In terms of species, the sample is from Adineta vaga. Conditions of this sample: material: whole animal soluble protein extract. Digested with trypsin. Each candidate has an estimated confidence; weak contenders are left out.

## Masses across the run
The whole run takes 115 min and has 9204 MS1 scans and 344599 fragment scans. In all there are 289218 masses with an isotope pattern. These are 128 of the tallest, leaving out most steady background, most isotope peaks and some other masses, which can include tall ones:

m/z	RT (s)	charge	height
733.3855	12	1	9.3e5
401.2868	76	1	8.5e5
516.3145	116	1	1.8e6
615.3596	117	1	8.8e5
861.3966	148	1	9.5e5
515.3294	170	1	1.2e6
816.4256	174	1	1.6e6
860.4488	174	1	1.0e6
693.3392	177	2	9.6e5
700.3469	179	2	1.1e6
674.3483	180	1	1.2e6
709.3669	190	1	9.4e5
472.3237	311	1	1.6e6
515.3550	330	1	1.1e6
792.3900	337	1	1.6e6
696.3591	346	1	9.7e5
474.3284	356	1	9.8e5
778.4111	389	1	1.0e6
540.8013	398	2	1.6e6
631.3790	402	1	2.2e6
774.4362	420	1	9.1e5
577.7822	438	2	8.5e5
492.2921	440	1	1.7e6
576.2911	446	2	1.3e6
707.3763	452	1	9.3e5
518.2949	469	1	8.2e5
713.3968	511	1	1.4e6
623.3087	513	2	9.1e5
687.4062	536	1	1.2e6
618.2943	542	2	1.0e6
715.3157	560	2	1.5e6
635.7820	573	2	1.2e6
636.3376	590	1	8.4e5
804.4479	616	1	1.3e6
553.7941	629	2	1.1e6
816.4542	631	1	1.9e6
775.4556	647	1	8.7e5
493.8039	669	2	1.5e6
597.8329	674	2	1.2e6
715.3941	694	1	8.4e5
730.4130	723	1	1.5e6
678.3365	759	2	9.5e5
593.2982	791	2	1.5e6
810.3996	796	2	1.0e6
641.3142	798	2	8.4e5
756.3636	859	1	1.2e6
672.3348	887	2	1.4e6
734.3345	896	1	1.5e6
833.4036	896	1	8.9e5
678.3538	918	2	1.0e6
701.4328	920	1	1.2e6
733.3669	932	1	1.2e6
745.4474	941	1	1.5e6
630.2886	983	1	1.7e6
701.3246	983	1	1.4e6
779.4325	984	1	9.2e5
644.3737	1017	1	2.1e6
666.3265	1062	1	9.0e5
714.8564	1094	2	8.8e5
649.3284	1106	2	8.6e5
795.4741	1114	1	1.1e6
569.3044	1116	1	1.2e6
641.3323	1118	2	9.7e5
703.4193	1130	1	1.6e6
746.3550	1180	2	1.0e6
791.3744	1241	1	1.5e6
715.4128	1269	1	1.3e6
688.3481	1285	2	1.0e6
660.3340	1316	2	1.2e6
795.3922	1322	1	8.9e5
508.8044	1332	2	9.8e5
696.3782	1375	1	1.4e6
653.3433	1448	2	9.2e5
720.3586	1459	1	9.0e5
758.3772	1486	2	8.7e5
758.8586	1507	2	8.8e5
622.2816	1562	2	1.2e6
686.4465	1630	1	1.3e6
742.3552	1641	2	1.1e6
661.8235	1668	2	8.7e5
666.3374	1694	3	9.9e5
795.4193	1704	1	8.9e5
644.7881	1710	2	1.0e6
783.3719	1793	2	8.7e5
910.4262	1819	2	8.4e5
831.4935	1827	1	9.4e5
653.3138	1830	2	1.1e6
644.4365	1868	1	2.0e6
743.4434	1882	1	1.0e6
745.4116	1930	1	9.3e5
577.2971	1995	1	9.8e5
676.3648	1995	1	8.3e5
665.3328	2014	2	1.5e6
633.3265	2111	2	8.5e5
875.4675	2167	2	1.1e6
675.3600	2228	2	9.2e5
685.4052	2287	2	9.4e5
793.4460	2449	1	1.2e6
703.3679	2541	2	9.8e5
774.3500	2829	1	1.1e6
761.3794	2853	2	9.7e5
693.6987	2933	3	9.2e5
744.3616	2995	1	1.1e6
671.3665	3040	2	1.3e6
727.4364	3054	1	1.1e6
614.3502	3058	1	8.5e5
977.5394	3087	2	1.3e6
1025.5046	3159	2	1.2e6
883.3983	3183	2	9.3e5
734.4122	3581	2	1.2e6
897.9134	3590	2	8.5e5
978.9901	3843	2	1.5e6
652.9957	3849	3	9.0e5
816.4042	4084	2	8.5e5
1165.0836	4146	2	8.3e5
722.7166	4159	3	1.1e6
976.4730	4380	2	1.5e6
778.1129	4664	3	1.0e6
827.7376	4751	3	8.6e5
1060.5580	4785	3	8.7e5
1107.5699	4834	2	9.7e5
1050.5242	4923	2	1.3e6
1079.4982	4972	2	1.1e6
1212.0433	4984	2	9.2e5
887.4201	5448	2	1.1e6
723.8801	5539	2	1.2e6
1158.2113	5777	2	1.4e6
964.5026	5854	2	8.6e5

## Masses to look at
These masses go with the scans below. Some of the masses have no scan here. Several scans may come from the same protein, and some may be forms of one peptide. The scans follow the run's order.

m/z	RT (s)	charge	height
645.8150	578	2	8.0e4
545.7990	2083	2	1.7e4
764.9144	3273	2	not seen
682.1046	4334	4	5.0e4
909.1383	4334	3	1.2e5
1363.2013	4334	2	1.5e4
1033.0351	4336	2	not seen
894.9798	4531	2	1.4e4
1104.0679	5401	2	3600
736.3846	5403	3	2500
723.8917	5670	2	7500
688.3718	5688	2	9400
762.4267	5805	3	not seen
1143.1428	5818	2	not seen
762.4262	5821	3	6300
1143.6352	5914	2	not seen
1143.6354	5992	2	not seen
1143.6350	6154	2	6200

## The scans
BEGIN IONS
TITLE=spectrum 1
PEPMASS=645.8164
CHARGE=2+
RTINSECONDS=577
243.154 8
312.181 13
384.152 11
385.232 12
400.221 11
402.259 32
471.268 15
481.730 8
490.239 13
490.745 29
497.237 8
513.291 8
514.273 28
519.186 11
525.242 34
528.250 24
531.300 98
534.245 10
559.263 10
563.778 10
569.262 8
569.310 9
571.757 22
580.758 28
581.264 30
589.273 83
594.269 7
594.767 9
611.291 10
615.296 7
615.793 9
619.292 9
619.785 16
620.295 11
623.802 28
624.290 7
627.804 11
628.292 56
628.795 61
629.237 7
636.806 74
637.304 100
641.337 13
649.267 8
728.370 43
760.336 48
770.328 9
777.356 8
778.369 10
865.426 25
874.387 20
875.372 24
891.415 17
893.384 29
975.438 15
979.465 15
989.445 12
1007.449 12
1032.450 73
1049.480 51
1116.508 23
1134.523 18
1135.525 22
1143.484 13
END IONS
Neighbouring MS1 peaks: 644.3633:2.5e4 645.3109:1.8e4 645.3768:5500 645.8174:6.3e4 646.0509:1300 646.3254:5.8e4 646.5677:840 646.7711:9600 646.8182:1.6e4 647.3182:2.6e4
Candidates, best first:
- LQGTNMDEARR (secure, 99%)
From: Succinate--CoA ligase [GDP-forming] subunit beta, mitochondrial (EDS130_LOCUS8621, A0A813XYJ7, Adineta ricciae)
What each peak is: {"y3-NH3": 385.232, "b4": 400.221, "y3": 402.259, "b5-NH3": 497.237, "y4-H2O": 513.291, "y4-NH3": 514.273, "y9²⁺": 525.242, "y4": 531.300, "y10-NH3²⁺": 580.758, "y10-NH3²⁺ iso1": 581.264, "y10²⁺": 589.273, "prec-H2O²⁺": 636.806, "prec-NH3²⁺": 637.304, "b7": 760.336, "y6": 777.356, "y7-NH3": 874.387, "y7": 891.415, "y8-NH3": 975.438, "y9-NH3": 1032.450, "y9": 1049.480, "b10": 1116.508}

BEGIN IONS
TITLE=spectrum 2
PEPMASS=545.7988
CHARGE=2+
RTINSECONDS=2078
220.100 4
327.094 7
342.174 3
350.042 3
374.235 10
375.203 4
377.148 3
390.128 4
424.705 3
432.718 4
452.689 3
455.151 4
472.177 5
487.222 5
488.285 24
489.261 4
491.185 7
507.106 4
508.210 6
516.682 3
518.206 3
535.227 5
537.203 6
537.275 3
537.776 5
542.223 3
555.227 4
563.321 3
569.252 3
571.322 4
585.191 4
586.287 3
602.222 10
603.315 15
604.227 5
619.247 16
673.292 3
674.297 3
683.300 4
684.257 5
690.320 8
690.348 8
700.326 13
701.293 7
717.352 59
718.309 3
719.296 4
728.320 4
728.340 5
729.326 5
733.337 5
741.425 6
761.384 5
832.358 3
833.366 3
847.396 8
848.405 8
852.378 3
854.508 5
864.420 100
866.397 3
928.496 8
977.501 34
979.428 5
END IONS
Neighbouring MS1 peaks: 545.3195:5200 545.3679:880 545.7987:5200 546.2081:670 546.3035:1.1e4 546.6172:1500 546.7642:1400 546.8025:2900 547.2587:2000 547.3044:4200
Candidates, best first:
- ILFNDNQVK (favoured, 80%)
From: Succinate--CoA ligase [GDP-forming] subunit beta, mitochondrial (EDS130_LOCUS8621, A0A813XYJ7, Adineta ricciae), if the peptide is right
What each peak is: {"internal NQV": 342.174, "y3": 374.235, "internal LFN": 375.203, "internal FND": 377.148, "y7²⁺": 432.718, "internal NDNQ": 472.177, "b4": 488.285, "y8²⁺": 489.261, "internal FNDN": 491.185, "prec-NH3²⁺": 537.275, "b5-NH3": 586.287, "b5": 603.315, "b6-NH3": 700.326, "b6": 717.352, "y7-NH3": 847.396, "y7-NH3 iso1": 848.405, "y7": 864.420, "y8": 977.501}

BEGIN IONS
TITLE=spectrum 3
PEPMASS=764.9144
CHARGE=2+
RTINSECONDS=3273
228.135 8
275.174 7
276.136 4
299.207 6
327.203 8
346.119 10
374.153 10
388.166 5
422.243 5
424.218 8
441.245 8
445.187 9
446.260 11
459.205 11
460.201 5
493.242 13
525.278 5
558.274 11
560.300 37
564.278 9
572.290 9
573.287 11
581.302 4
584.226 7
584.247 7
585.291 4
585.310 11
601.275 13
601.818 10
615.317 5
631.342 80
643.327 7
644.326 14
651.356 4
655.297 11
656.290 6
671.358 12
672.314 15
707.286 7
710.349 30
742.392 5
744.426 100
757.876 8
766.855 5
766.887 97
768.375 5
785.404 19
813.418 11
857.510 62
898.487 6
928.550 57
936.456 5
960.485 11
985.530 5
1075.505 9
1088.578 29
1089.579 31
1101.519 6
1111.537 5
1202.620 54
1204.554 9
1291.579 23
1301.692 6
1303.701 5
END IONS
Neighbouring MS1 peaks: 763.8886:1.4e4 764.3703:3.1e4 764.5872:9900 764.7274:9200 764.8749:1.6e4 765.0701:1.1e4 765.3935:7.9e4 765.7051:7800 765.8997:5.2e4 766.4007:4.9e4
Candidates, best first:
- GGIVNC(cam)AIIANGIEK (secure, 99%)
From: Succinate--CoA ligase [GDP-forming] subunit beta, mitochondrial (EDS130_LOCUS8621, A0A813XYJ7, Adineta ricciae)
What each peak is: {"b3": 228.135, "a4": 299.207, "b4": 327.203, "internal NC(cam)A": 346.119, "b5-NH3": 424.218, "b5": 441.245, "internal VNC(cam)A": 445.187, "y4": 446.260, "internal NC(cam)AI": 459.205, "y5": 560.300, "b6-NH3": 584.247, "b6": 601.275, "y11²⁺": 601.818, "y6": 631.342, "y12²⁺": 651.356, "b7-NH3": 655.297, "b7": 672.314, "y7": 744.426, "b8-NH3": 768.375, "b8": 785.404, "y8": 857.510, "b9": 898.487, "y9": 928.550, "y10": 1088.578, "y10 iso1": 1089.579, "y11": 1202.620, "y12": 1301.692}

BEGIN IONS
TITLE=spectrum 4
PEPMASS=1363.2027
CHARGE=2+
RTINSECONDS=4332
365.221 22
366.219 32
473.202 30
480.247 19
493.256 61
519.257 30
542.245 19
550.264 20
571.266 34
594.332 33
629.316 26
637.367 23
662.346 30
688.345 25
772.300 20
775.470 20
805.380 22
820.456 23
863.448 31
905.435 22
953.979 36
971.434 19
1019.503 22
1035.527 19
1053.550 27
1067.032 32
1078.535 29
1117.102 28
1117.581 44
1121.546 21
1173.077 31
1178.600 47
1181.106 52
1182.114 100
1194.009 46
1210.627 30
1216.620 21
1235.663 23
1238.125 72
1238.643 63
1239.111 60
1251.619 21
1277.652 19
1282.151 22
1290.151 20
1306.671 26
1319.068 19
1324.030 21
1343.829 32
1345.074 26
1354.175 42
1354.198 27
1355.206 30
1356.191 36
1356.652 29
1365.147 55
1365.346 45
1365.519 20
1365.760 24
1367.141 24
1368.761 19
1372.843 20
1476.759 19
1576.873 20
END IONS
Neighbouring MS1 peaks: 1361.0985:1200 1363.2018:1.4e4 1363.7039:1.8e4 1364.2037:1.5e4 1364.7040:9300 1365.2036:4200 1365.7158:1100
Candidates, best first:
- LHGGQPANFLDVGGGVKEEQVLDAFK (probable, 90%)
From: Succinate--CoA ligase [GDP-forming] subunit beta, mitochondrial (EDS130_LOCUS8621, A0A813XYJ7, Adineta ricciae)
What each peak is: {"y3": 365.221, "y4": 480.247, "b5": 493.256, "y7": 820.456, "b9-NH3": 905.435, "b10": 1035.527, "b21²⁺": 1067.032, "y9": 1078.535, "b23²⁺": 1181.106, "b24²⁺": 1216.620, "y24²⁺": 1238.125, "b25²⁺": 1290.151, "b13": 1306.671, "prec-H2O²⁺": 1354.198, "y14": 1476.759}

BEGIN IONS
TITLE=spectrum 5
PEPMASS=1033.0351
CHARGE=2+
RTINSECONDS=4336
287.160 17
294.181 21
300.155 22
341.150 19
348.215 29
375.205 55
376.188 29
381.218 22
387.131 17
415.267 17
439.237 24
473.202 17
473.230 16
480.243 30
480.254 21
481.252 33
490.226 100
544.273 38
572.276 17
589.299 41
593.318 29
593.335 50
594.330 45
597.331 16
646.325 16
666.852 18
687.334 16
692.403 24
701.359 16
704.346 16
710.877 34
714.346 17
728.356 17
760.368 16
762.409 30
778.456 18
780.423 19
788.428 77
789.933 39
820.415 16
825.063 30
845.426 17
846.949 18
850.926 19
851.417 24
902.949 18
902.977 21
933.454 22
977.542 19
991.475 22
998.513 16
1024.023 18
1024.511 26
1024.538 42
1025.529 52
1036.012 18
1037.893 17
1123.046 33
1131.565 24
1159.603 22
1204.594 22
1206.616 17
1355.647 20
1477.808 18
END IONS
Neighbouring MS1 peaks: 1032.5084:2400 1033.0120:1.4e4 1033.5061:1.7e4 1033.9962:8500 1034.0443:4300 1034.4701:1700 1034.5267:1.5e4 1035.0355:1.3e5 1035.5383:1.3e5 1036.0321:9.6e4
Compared with scan 4, the neutral mass is about 660.34 Da lighter. Shared peaks include scan 4's y4. Shifted by that mass, divided by the ion's charge: scan 4's b13 to 646.325 (b6 here), b23²⁺ to 850.926 (b16²⁺ here).
Candidates, best first:
- NFLDVGGGVKEEQVLDAFK (secure, 99%)
From: Succinate--CoA ligase [GDP-forming] subunit beta, mitochondrial (EDS130_LOCUS8621, A0A813XYJ7, Adineta ricciae)
What each peak is: {"y2": 294.181, "internal LDA": 300.155, "b3": 375.205, "internal FLD": 376.188, "b4-NH3": 473.202, "y4": 480.243, "b4": 490.226, "b5-NH3": 572.276, "b5": 589.299, "y5": 593.335, "b6": 646.325, "b13²⁺": 687.334, "y6": 692.403, "y13-H2O²⁺": 701.359, "b14-NH3²⁺": 728.356, "b8": 760.368, "y15²⁺": 788.428, "b16²⁺": 850.926, "prec-H2O²⁺": 1024.023, "prec-NH3²⁺": 1024.511, "y10": 1206.616, "b13-H2O": 1355.647}

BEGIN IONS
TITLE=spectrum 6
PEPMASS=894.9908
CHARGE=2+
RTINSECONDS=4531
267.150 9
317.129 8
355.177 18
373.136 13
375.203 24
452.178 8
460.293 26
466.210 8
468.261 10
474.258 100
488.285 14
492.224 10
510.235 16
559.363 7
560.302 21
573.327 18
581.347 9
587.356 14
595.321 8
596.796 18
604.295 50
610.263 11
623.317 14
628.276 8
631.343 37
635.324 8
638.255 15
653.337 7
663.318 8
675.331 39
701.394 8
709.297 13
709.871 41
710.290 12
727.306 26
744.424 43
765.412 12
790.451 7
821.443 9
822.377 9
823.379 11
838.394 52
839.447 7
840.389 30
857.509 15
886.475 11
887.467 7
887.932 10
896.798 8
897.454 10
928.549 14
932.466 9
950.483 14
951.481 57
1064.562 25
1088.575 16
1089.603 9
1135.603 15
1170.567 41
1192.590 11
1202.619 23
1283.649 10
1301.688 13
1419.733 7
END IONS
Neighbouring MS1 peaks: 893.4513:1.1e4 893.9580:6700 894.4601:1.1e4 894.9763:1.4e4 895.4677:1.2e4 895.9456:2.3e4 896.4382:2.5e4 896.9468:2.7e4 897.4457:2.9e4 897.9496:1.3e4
Compared with scan 3, this peptide measures about 260.15 Da heavier. Recurring here: scan 3's y5, y6, y7, y8, y9, y10, y11 and y12. Moved by the same mass: that scan's b3 to 488.285 (b5 here), b4 to 587.356 (b6 here), b5 to 701.394 (b7 here), b7 to 932.466 (b9 here).
Candidates, best first:
- IFGGIVNC(cam)AIIANGIEK (secure, 99%)
From: Succinate--CoA ligase [GDP-forming] subunit beta, mitochondrial (EDS130_LOCUS8621, A0A813XYJ7, Adineta ricciae)
What each peak is: {"b4": 375.203, "a5": 460.293, "b5": 488.285, "a6": 559.363, "y5": 560.302, "b6": 587.356, "y6": 631.343, "b7": 701.394, "y7": 744.424, "y8": 857.509, "prec-NH3²⁺": 886.475, "y9": 928.549, "b9": 932.466, "y10": 1088.575, "y11": 1202.619, "y12": 1301.688}

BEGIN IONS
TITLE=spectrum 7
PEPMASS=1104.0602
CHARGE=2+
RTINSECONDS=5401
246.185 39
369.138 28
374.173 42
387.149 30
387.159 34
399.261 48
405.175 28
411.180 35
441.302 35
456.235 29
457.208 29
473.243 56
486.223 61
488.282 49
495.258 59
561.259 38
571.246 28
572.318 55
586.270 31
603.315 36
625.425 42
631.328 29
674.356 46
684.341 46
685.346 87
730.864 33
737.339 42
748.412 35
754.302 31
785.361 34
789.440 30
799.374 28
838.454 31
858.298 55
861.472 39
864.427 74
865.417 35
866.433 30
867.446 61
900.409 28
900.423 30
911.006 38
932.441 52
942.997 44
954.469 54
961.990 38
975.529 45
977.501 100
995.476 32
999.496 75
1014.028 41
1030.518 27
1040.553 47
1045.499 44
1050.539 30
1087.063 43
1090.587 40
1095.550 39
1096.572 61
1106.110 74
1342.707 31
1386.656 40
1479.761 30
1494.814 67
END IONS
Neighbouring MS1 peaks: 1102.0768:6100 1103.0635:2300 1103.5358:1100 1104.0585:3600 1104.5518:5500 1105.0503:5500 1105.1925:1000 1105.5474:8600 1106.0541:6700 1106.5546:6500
Candidates, best first:
- EEQVLDAFK(cam)ILFNDNQVK (probable, 90%)
From: Succinate--CoA ligase [GDP-forming] subunit beta, mitochondrial (EDS130_LOCUS8621, A0A813XYJ7, Adineta ricciae)
What each peak is: {"y2": 246.185, "b3-H2O": 369.138, "b3": 387.149, "internal DNQV": 457.208, "b4": 486.223, "y4": 488.282, "y5": 603.315, "b7": 785.361, "y14²⁺": 861.472, "y7": 864.427, "y15²⁺": 911.006, "b8": 932.441, "y8": 977.501, "y9": 1090.587, "prec-NH3²⁺": 1095.550}

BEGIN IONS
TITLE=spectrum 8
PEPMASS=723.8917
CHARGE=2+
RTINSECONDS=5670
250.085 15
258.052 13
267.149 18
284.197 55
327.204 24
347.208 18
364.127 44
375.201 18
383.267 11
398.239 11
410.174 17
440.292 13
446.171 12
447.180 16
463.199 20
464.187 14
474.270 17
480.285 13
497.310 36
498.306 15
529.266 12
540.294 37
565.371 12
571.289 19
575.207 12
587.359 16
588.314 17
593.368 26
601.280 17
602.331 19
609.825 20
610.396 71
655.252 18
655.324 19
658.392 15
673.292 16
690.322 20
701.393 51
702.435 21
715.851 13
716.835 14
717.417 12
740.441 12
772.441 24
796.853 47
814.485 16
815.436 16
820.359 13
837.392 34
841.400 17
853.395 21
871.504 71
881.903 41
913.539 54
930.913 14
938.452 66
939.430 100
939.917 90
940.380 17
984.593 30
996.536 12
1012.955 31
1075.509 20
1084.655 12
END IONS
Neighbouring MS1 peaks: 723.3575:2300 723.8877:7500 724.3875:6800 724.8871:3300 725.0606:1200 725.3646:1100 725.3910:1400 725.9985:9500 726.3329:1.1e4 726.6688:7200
Candidates, best first:
- AVLVNIFGGIVNC(cam)A (secure, 99%)
From: Succinate--CoA ligase [GDP-forming] subunit beta, mitochondrial (EDS130_LOCUS8621, A0A813XYJ7, Adineta ricciae)
What each peak is: {"y2": 250.085, "b3": 284.197, "internal LVN": 327.204, "y3": 364.127, "internal NIF": 375.201, "b4": 383.267, "y4-NH3": 446.171, "y4": 463.199, "internal VNIF": 474.270, "b5-NH3": 480.285, "b5": 497.310, "b6-NH3": 593.368, "b6": 610.396, "y7-NH3": 673.292, "y7": 690.322, "b7-NH3": 740.441, "b8": 814.485, "y8-NH3": 820.359, "y8": 837.392, "b9": 871.504, "b10": 984.593}

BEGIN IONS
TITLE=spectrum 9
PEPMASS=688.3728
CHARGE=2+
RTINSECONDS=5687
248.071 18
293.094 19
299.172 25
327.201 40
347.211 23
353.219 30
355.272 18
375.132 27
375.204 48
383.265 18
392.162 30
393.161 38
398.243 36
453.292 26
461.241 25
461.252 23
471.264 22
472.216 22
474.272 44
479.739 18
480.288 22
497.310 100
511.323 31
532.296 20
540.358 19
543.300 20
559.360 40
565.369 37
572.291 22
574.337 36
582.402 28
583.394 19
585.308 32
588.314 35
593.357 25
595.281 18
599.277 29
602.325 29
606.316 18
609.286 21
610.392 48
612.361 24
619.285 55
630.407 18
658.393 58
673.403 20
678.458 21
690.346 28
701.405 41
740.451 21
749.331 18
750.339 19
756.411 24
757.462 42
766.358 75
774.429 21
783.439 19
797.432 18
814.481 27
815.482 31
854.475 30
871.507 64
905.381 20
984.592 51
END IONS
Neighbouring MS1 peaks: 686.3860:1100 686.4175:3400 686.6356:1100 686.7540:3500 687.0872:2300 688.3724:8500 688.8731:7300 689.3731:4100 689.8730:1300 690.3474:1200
Against scan 8, this peptide measures about 71.04 Da lighter. Shared peaks include scan 8's b4, b5, b6, b8, b9 and b10. Shifted by that mass: scan 8's y3 to 293.094 (y2 here), y4 to 392.162 (y3 here), y7 to 619.285 (y6 here), y8 to 766.358 (y7 here).
Candidates, best first:
- AVLVNIFGGIVNC(cam) (secure, 99%)
From: Succinate--CoA ligase [GDP-forming] subunit beta, mitochondrial (EDS130_LOCUS8621, A0A813XYJ7, Adineta ricciae)
What each peak is: {"y2": 293.094, "internal LVN": 327.201, "a4": 355.272, "y3-NH3": 375.132, "internal NIF": 375.204, "b4": 383.265, "y3": 392.162, "internal VNIF": 474.272, "b5-NH3": 480.288, "b5": 497.310, "a6": 582.402, "b6": 610.392, "y6": 619.285, "y7-NH3": 749.331, "b7": 757.462, "y7": 766.358, "b8": 814.481, "b9-NH3": 854.475, "b9": 871.507, "b10": 984.592}

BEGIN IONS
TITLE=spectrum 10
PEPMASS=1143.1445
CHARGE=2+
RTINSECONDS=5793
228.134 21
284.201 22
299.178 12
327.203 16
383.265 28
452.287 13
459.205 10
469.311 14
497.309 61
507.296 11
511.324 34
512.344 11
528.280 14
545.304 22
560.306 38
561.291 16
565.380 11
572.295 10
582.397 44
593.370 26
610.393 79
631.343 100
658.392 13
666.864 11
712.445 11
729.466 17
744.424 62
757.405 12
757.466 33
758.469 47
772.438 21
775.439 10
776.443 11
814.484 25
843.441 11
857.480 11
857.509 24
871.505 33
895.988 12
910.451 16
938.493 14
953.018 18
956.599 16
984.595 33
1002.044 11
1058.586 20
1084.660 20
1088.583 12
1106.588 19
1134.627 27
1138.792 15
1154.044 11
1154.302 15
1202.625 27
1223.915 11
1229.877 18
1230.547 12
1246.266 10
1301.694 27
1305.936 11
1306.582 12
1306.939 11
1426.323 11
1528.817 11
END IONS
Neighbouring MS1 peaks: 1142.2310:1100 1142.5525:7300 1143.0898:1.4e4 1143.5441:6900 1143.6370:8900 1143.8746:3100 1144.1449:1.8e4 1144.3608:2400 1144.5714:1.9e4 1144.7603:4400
Relative to scan 6, the neutral mass is about 496.31 Da heavier. Recurring here: scan 6's y5, y6, y7, y8, y10, y11 and y12. Shifted by that mass: scan 6's b4 to 871.505 (b9 here), b5 to 984.595 (b10 here).
Candidates, best first:
- AVLVNIFGGIVNC(cam)AIIANGIEK (secure, 99%)
From: Succinate--CoA ligase [GDP-forming] subunit beta, mitochondrial (EDS130_LOCUS8621, A0A813XYJ7, Adineta ricciae)
What each peak is: {"internal NI": 228.134, "b3": 284.201, "internal LVN": 327.203, "b4": 383.265, "internal NC(cam)AI": 459.205, "b5": 497.309, "y5": 560.306, "a6": 582.397, "b6-NH3": 593.370, "b6": 610.393, "y6": 631.343, "a7": 729.466, "y7": 744.424, "b7": 757.466, "b8": 814.484, "y8": 857.509, "b9": 871.505, "a10": 956.599, "b10": 984.595, "y10": 1088.583, "prec-NH3²⁺": 1134.627, "y11": 1202.625, "y12": 1301.694, "y15": 1528.817}

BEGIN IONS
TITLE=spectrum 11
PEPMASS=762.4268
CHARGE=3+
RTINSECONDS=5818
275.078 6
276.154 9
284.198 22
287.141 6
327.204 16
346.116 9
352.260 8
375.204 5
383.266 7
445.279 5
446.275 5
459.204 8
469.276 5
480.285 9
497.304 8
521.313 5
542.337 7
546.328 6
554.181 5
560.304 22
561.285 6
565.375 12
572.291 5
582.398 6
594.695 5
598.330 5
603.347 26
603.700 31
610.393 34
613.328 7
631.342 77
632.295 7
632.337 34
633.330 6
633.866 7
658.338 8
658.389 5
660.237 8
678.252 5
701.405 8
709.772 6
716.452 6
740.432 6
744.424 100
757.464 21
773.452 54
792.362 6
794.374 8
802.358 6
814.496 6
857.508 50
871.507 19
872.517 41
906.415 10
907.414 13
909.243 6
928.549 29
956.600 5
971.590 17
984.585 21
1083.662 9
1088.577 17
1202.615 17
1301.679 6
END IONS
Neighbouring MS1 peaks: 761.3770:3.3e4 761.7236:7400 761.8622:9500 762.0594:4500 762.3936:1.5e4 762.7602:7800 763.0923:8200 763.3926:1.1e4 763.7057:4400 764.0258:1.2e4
The same neutral mass as scan 10, at another charge and at about the same time. Recurring here: scan 10's b10, y5, y6, y7, y8, y10, y11 and y12.
Candidates, best first:
- AVLVNIFGGIVNC(cam)AIIANGIEK (secure, 99%)
From: Succinate--CoA ligase [GDP-forming] subunit beta, mitochondrial (EDS130_LOCUS8621, A0A813XYJ7, Adineta ricciae)
What each peak is: {"y2": 276.154, "b3": 284.198, "internal LVN": 327.204, "internal NC(cam)A": 346.116, "internal NIF": 375.204, "b4": 383.266, "internal NC(cam)AI": 459.204, "b5-NH3": 480.285, "b5": 497.304, "y5": 560.304, "a6": 582.398, "b6": 610.393, "y6-H2O": 613.328, "y6": 631.342, "b7-NH3": 740.432, "y7": 744.424, "b7": 757.464, "b8": 814.496, "y8": 857.508, "b9": 871.507, "y9": 928.549, "a10": 956.600, "b10": 984.585, "b11": 1083.662, "y10": 1088.577, "y11": 1202.615, "y12": 1301.679}

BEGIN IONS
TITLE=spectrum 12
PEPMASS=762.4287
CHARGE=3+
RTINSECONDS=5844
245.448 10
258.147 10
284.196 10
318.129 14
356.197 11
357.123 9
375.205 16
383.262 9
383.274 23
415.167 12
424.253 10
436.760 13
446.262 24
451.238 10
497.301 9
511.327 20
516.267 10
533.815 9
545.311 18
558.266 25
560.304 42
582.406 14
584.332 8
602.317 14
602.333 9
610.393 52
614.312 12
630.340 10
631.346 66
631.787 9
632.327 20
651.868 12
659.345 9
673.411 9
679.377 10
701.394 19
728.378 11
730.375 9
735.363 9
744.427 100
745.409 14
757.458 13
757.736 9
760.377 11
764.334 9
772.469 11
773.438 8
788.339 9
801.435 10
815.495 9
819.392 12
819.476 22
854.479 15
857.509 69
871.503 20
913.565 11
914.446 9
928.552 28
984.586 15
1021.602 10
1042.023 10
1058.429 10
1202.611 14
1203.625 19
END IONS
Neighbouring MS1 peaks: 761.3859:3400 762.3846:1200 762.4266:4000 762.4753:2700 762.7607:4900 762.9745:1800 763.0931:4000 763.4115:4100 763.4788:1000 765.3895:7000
Same precursor as scan 11 and at about the same time. Recurring here: that scan's b9, b10, y5, y6, y7, y8, y9 and y11.
Candidates, best first:
- AVLVNIFGGIVNC(cam)AIIANGIEK (secure, 99%)
From: Succinate--CoA ligase [GDP-forming] subunit beta, mitochondrial (EDS130_LOCUS8621, A0A813XYJ7, Adineta ricciae)
What each peak is: {"y2-H2O": 258.147, "b3": 284.196, "internal NIF": 375.205, "b4": 383.262, "y4": 446.262, "b5": 497.301, "y5": 560.304, "b6": 610.393, "y6-NH3": 614.312, "y6": 631.346, "y7": 744.427, "b7": 757.458, "b9-NH3": 854.479, "y8": 857.509, "b9": 871.503, "y9": 928.552, "b10": 984.586, "y11": 1202.611, "y11 iso1": 1203.625}

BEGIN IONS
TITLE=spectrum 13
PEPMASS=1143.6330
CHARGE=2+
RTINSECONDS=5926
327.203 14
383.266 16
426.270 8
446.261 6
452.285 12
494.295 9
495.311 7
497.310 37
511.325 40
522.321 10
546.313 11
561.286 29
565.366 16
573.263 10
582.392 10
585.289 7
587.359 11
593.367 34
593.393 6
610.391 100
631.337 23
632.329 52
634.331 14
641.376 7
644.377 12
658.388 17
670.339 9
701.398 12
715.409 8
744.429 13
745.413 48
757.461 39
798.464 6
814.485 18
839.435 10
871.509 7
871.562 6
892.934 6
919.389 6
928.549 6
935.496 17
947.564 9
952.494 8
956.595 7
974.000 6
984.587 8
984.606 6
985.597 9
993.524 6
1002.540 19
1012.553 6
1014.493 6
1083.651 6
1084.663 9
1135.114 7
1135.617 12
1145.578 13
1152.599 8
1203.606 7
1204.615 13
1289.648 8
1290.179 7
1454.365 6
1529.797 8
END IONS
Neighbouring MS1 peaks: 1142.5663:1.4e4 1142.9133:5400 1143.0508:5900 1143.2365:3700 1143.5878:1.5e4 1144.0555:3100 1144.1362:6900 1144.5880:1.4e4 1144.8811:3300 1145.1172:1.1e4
Compared with scan 10, this peptide measures about 0.98 Da heavier. Recurring here: that scan's b4, b5, b6, b7, b8, b9 and b10. Moved by the same mass: scan 10's y5 to 561.286, y6 to 632.329, y7 to 745.413, y11 to 1203.606, y15 to 1529.797.
Candidates, best first:
- AVLVNIFGGIVNC(cam)AIIAN(deam)GIEK (probable, 95%)
From: Succinate--CoA ligase [GDP-forming] subunit beta, mitochondrial (EDS130_LOCUS8621, A0A813XYJ7, Adineta ricciae)
What each peak is: {"internal LVN": 327.203, "b4": 383.266, "internal VLVN": 426.270, "y4": 446.261, "b5": 497.310, "y5": 561.286, "b6-NH3": 593.367, "b6": 610.391, "y6": 632.329, "y7": 745.413, "b7": 757.461, "b8": 814.485, "b9": 871.509, "y18²⁺": 952.494, "a10": 956.595, "b10": 984.587, "b10 iso1": 985.597, "y19-NH3²⁺": 993.524, "b11": 1083.651, "prec-NH3²⁺": 1135.114, "prec-NH3²⁺ iso1": 1135.617, "y11": 1203.606, "y15": 1529.797}

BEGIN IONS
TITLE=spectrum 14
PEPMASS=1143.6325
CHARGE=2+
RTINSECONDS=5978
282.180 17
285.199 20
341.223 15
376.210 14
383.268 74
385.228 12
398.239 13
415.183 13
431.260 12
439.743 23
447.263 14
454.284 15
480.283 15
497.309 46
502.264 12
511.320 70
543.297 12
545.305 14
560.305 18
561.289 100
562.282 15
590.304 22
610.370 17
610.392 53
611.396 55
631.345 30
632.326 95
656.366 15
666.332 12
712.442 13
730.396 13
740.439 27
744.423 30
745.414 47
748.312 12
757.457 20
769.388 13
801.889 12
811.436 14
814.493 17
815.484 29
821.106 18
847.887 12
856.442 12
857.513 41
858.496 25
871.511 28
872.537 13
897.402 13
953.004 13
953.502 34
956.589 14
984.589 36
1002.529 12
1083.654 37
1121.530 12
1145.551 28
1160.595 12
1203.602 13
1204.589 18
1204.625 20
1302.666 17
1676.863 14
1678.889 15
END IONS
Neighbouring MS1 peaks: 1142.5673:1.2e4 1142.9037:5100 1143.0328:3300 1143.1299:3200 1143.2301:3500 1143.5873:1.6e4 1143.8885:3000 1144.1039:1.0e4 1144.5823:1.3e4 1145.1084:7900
Candidates, best first: no confident match

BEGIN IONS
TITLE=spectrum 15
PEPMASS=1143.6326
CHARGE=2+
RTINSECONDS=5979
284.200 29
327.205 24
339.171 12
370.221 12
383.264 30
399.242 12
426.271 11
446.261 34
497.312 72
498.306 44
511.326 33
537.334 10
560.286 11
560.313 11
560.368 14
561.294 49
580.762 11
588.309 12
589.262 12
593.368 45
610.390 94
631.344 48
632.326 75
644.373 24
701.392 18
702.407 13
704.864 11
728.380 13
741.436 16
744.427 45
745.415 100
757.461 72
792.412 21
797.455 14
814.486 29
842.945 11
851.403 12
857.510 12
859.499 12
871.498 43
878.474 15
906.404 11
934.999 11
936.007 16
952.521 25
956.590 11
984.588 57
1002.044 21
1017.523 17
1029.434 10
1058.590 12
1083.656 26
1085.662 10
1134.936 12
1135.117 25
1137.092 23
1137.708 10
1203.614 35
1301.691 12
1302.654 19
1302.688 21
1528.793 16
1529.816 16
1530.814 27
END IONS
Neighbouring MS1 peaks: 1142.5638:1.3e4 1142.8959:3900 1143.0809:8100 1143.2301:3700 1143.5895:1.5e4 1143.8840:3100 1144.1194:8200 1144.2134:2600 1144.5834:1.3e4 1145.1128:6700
The same precursor as scan 13. The peaks in common include that scan's b10, b11, y4, y5, y6, y7, y11 and y15.
Candidates, best first:
- AVLVNIFGGIVNC(cam)AIIAN(deam)GIEK (favoured, 75%)
- AVLVNIFGGIVN(deam)C(cam)AIIANGIEK (outside chance, 15%)
Too few site-determining ions to place the modification firmly.
From: Succinate--CoA ligase [GDP-forming] subunit beta, mitochondrial (EDS130_LOCUS8621, A0A813XYJ7, Adineta ricciae)
What each peak is (first sequence): {"b3": 284.200, "internal LVN": 327.205, "b4": 383.264, "internal VLVN": 426.271, "y4": 446.261, "b5": 497.312, "y5": 561.294, "b6-NH3": 593.368, "b6": 610.390, "y6": 632.326, "y7-NH3": 728.380, "y7": 745.415, "b7": 757.461, "b8-NH3": 797.455, "b8": 814.486, "b9": 871.498, "y18²⁺": 952.521, "b10": 984.588, "y19²⁺": 1002.044, "y20²⁺": 1058.590, "b11": 1083.656, "prec-NH3²⁺": 1135.117, "y11": 1203.614, "y12": 1302.688, "y15": 1529.816, "y15 iso1": 1530.814}

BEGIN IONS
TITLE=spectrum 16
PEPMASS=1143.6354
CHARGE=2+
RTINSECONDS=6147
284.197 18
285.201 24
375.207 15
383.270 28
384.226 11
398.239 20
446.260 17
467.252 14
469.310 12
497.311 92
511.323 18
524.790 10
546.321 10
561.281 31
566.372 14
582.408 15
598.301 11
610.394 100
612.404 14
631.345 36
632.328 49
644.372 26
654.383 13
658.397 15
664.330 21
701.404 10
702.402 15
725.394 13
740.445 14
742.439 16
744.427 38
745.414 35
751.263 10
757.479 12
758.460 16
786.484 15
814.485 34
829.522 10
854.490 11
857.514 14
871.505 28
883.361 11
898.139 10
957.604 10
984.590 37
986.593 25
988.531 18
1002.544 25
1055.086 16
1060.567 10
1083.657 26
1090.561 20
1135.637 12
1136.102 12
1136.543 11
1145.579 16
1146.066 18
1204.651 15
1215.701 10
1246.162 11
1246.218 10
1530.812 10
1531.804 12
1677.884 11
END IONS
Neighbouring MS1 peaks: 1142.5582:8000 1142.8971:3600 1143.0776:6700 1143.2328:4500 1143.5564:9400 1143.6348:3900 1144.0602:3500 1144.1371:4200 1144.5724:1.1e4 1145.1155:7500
Candidates, best first: not identified

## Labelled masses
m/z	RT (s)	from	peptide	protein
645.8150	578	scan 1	LQGTNMDEARR	Succinate--CoA ligase [GDP-forming] subunit beta, mitochondrial (A0A813XYJ7)
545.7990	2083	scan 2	ILFNDNQVK (uncertain)	Succinate--CoA ligase [GDP-forming] subunit beta, mitochondrial (A0A813XYJ7), if the peptide is right
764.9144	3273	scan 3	GGIVNC(cam)AIIANGIEK	Succinate--CoA ligase [GDP-forming] subunit beta, mitochondrial (A0A813XYJ7)
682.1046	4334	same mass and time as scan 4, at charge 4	LHGGQPANFLDVGGGVKEEQVLDAFK	Succinate--CoA ligase [GDP-forming] subunit beta, mitochondrial (A0A813XYJ7)
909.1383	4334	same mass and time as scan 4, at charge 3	LHGGQPANFLDVGGGVKEEQVLDAFK	Succinate--CoA ligase [GDP-forming] subunit beta, mitochondrial (A0A813XYJ7)
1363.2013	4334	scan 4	LHGGQPANFLDVGGGVKEEQVLDAFK	Succinate--CoA ligase [GDP-forming] subunit beta, mitochondrial (A0A813XYJ7)
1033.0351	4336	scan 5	NFLDVGGGVKEEQVLDAFK	Succinate--CoA ligase [GDP-forming] subunit beta, mitochondrial (A0A813XYJ7)
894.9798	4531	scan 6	IFGGIVNC(cam)AIIANGIEK	Succinate--CoA ligase [GDP-forming] subunit beta, mitochondrial (A0A813XYJ7)
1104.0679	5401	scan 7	EEQVLDAFK(cam)ILFNDNQVK	Succinate--CoA ligase [GDP-forming] subunit beta, mitochondrial (A0A813XYJ7)
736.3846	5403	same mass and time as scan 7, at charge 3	EEQVLDAFK(cam)ILFNDNQVK	Succinate--CoA ligase [GDP-forming] subunit beta, mitochondrial (A0A813XYJ7)
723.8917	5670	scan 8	AVLVNIFGGIVNC(cam)A	Succinate--CoA ligase [GDP-forming] subunit beta, mitochondrial (A0A813XYJ7)
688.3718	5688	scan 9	AVLVNIFGGIVNC(cam)	Succinate--CoA ligase [GDP-forming] subunit beta, mitochondrial (A0A813XYJ7)
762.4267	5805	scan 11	AVLVNIFGGIVNC(cam)AIIANGIEK	Succinate--CoA ligase [GDP-forming] subunit beta, mitochondrial (A0A813XYJ7)
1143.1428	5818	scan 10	AVLVNIFGGIVNC(cam)AIIANGIEK	Succinate--CoA ligase [GDP-forming] subunit beta, mitochondrial (A0A813XYJ7)
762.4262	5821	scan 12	AVLVNIFGGIVNC(cam)AIIANGIEK	Succinate--CoA ligase [GDP-forming] subunit beta, mitochondrial (A0A813XYJ7)
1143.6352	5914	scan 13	AVLVNIFGGIVNC(cam)AIIAN(deam)GIEK	Succinate--CoA ligase [GDP-forming] subunit beta, mitochondrial (A0A813XYJ7)
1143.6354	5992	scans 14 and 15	AVLVNIFGGIVNC(cam)AIIAN(deam)GIEK (site uncertain)	Succinate--CoA ligase [GDP-forming] subunit beta, mitochondrial (A0A813XYJ7)
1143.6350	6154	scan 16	unknown	-

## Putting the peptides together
- Scans 1, 3, 4, 5, 6, 7, 8, 9, 10, 11, 12, 13 and 15: 9 peptides of Succinate--CoA ligase [GDP-forming] subunit beta, mitochondrial (EDS130_LOCUS8621, A0A813XYJ7, Adineta ricciae). These scans cover residues 321-377 and 392-402 of its 432 residues. Scan 2 may belong here too.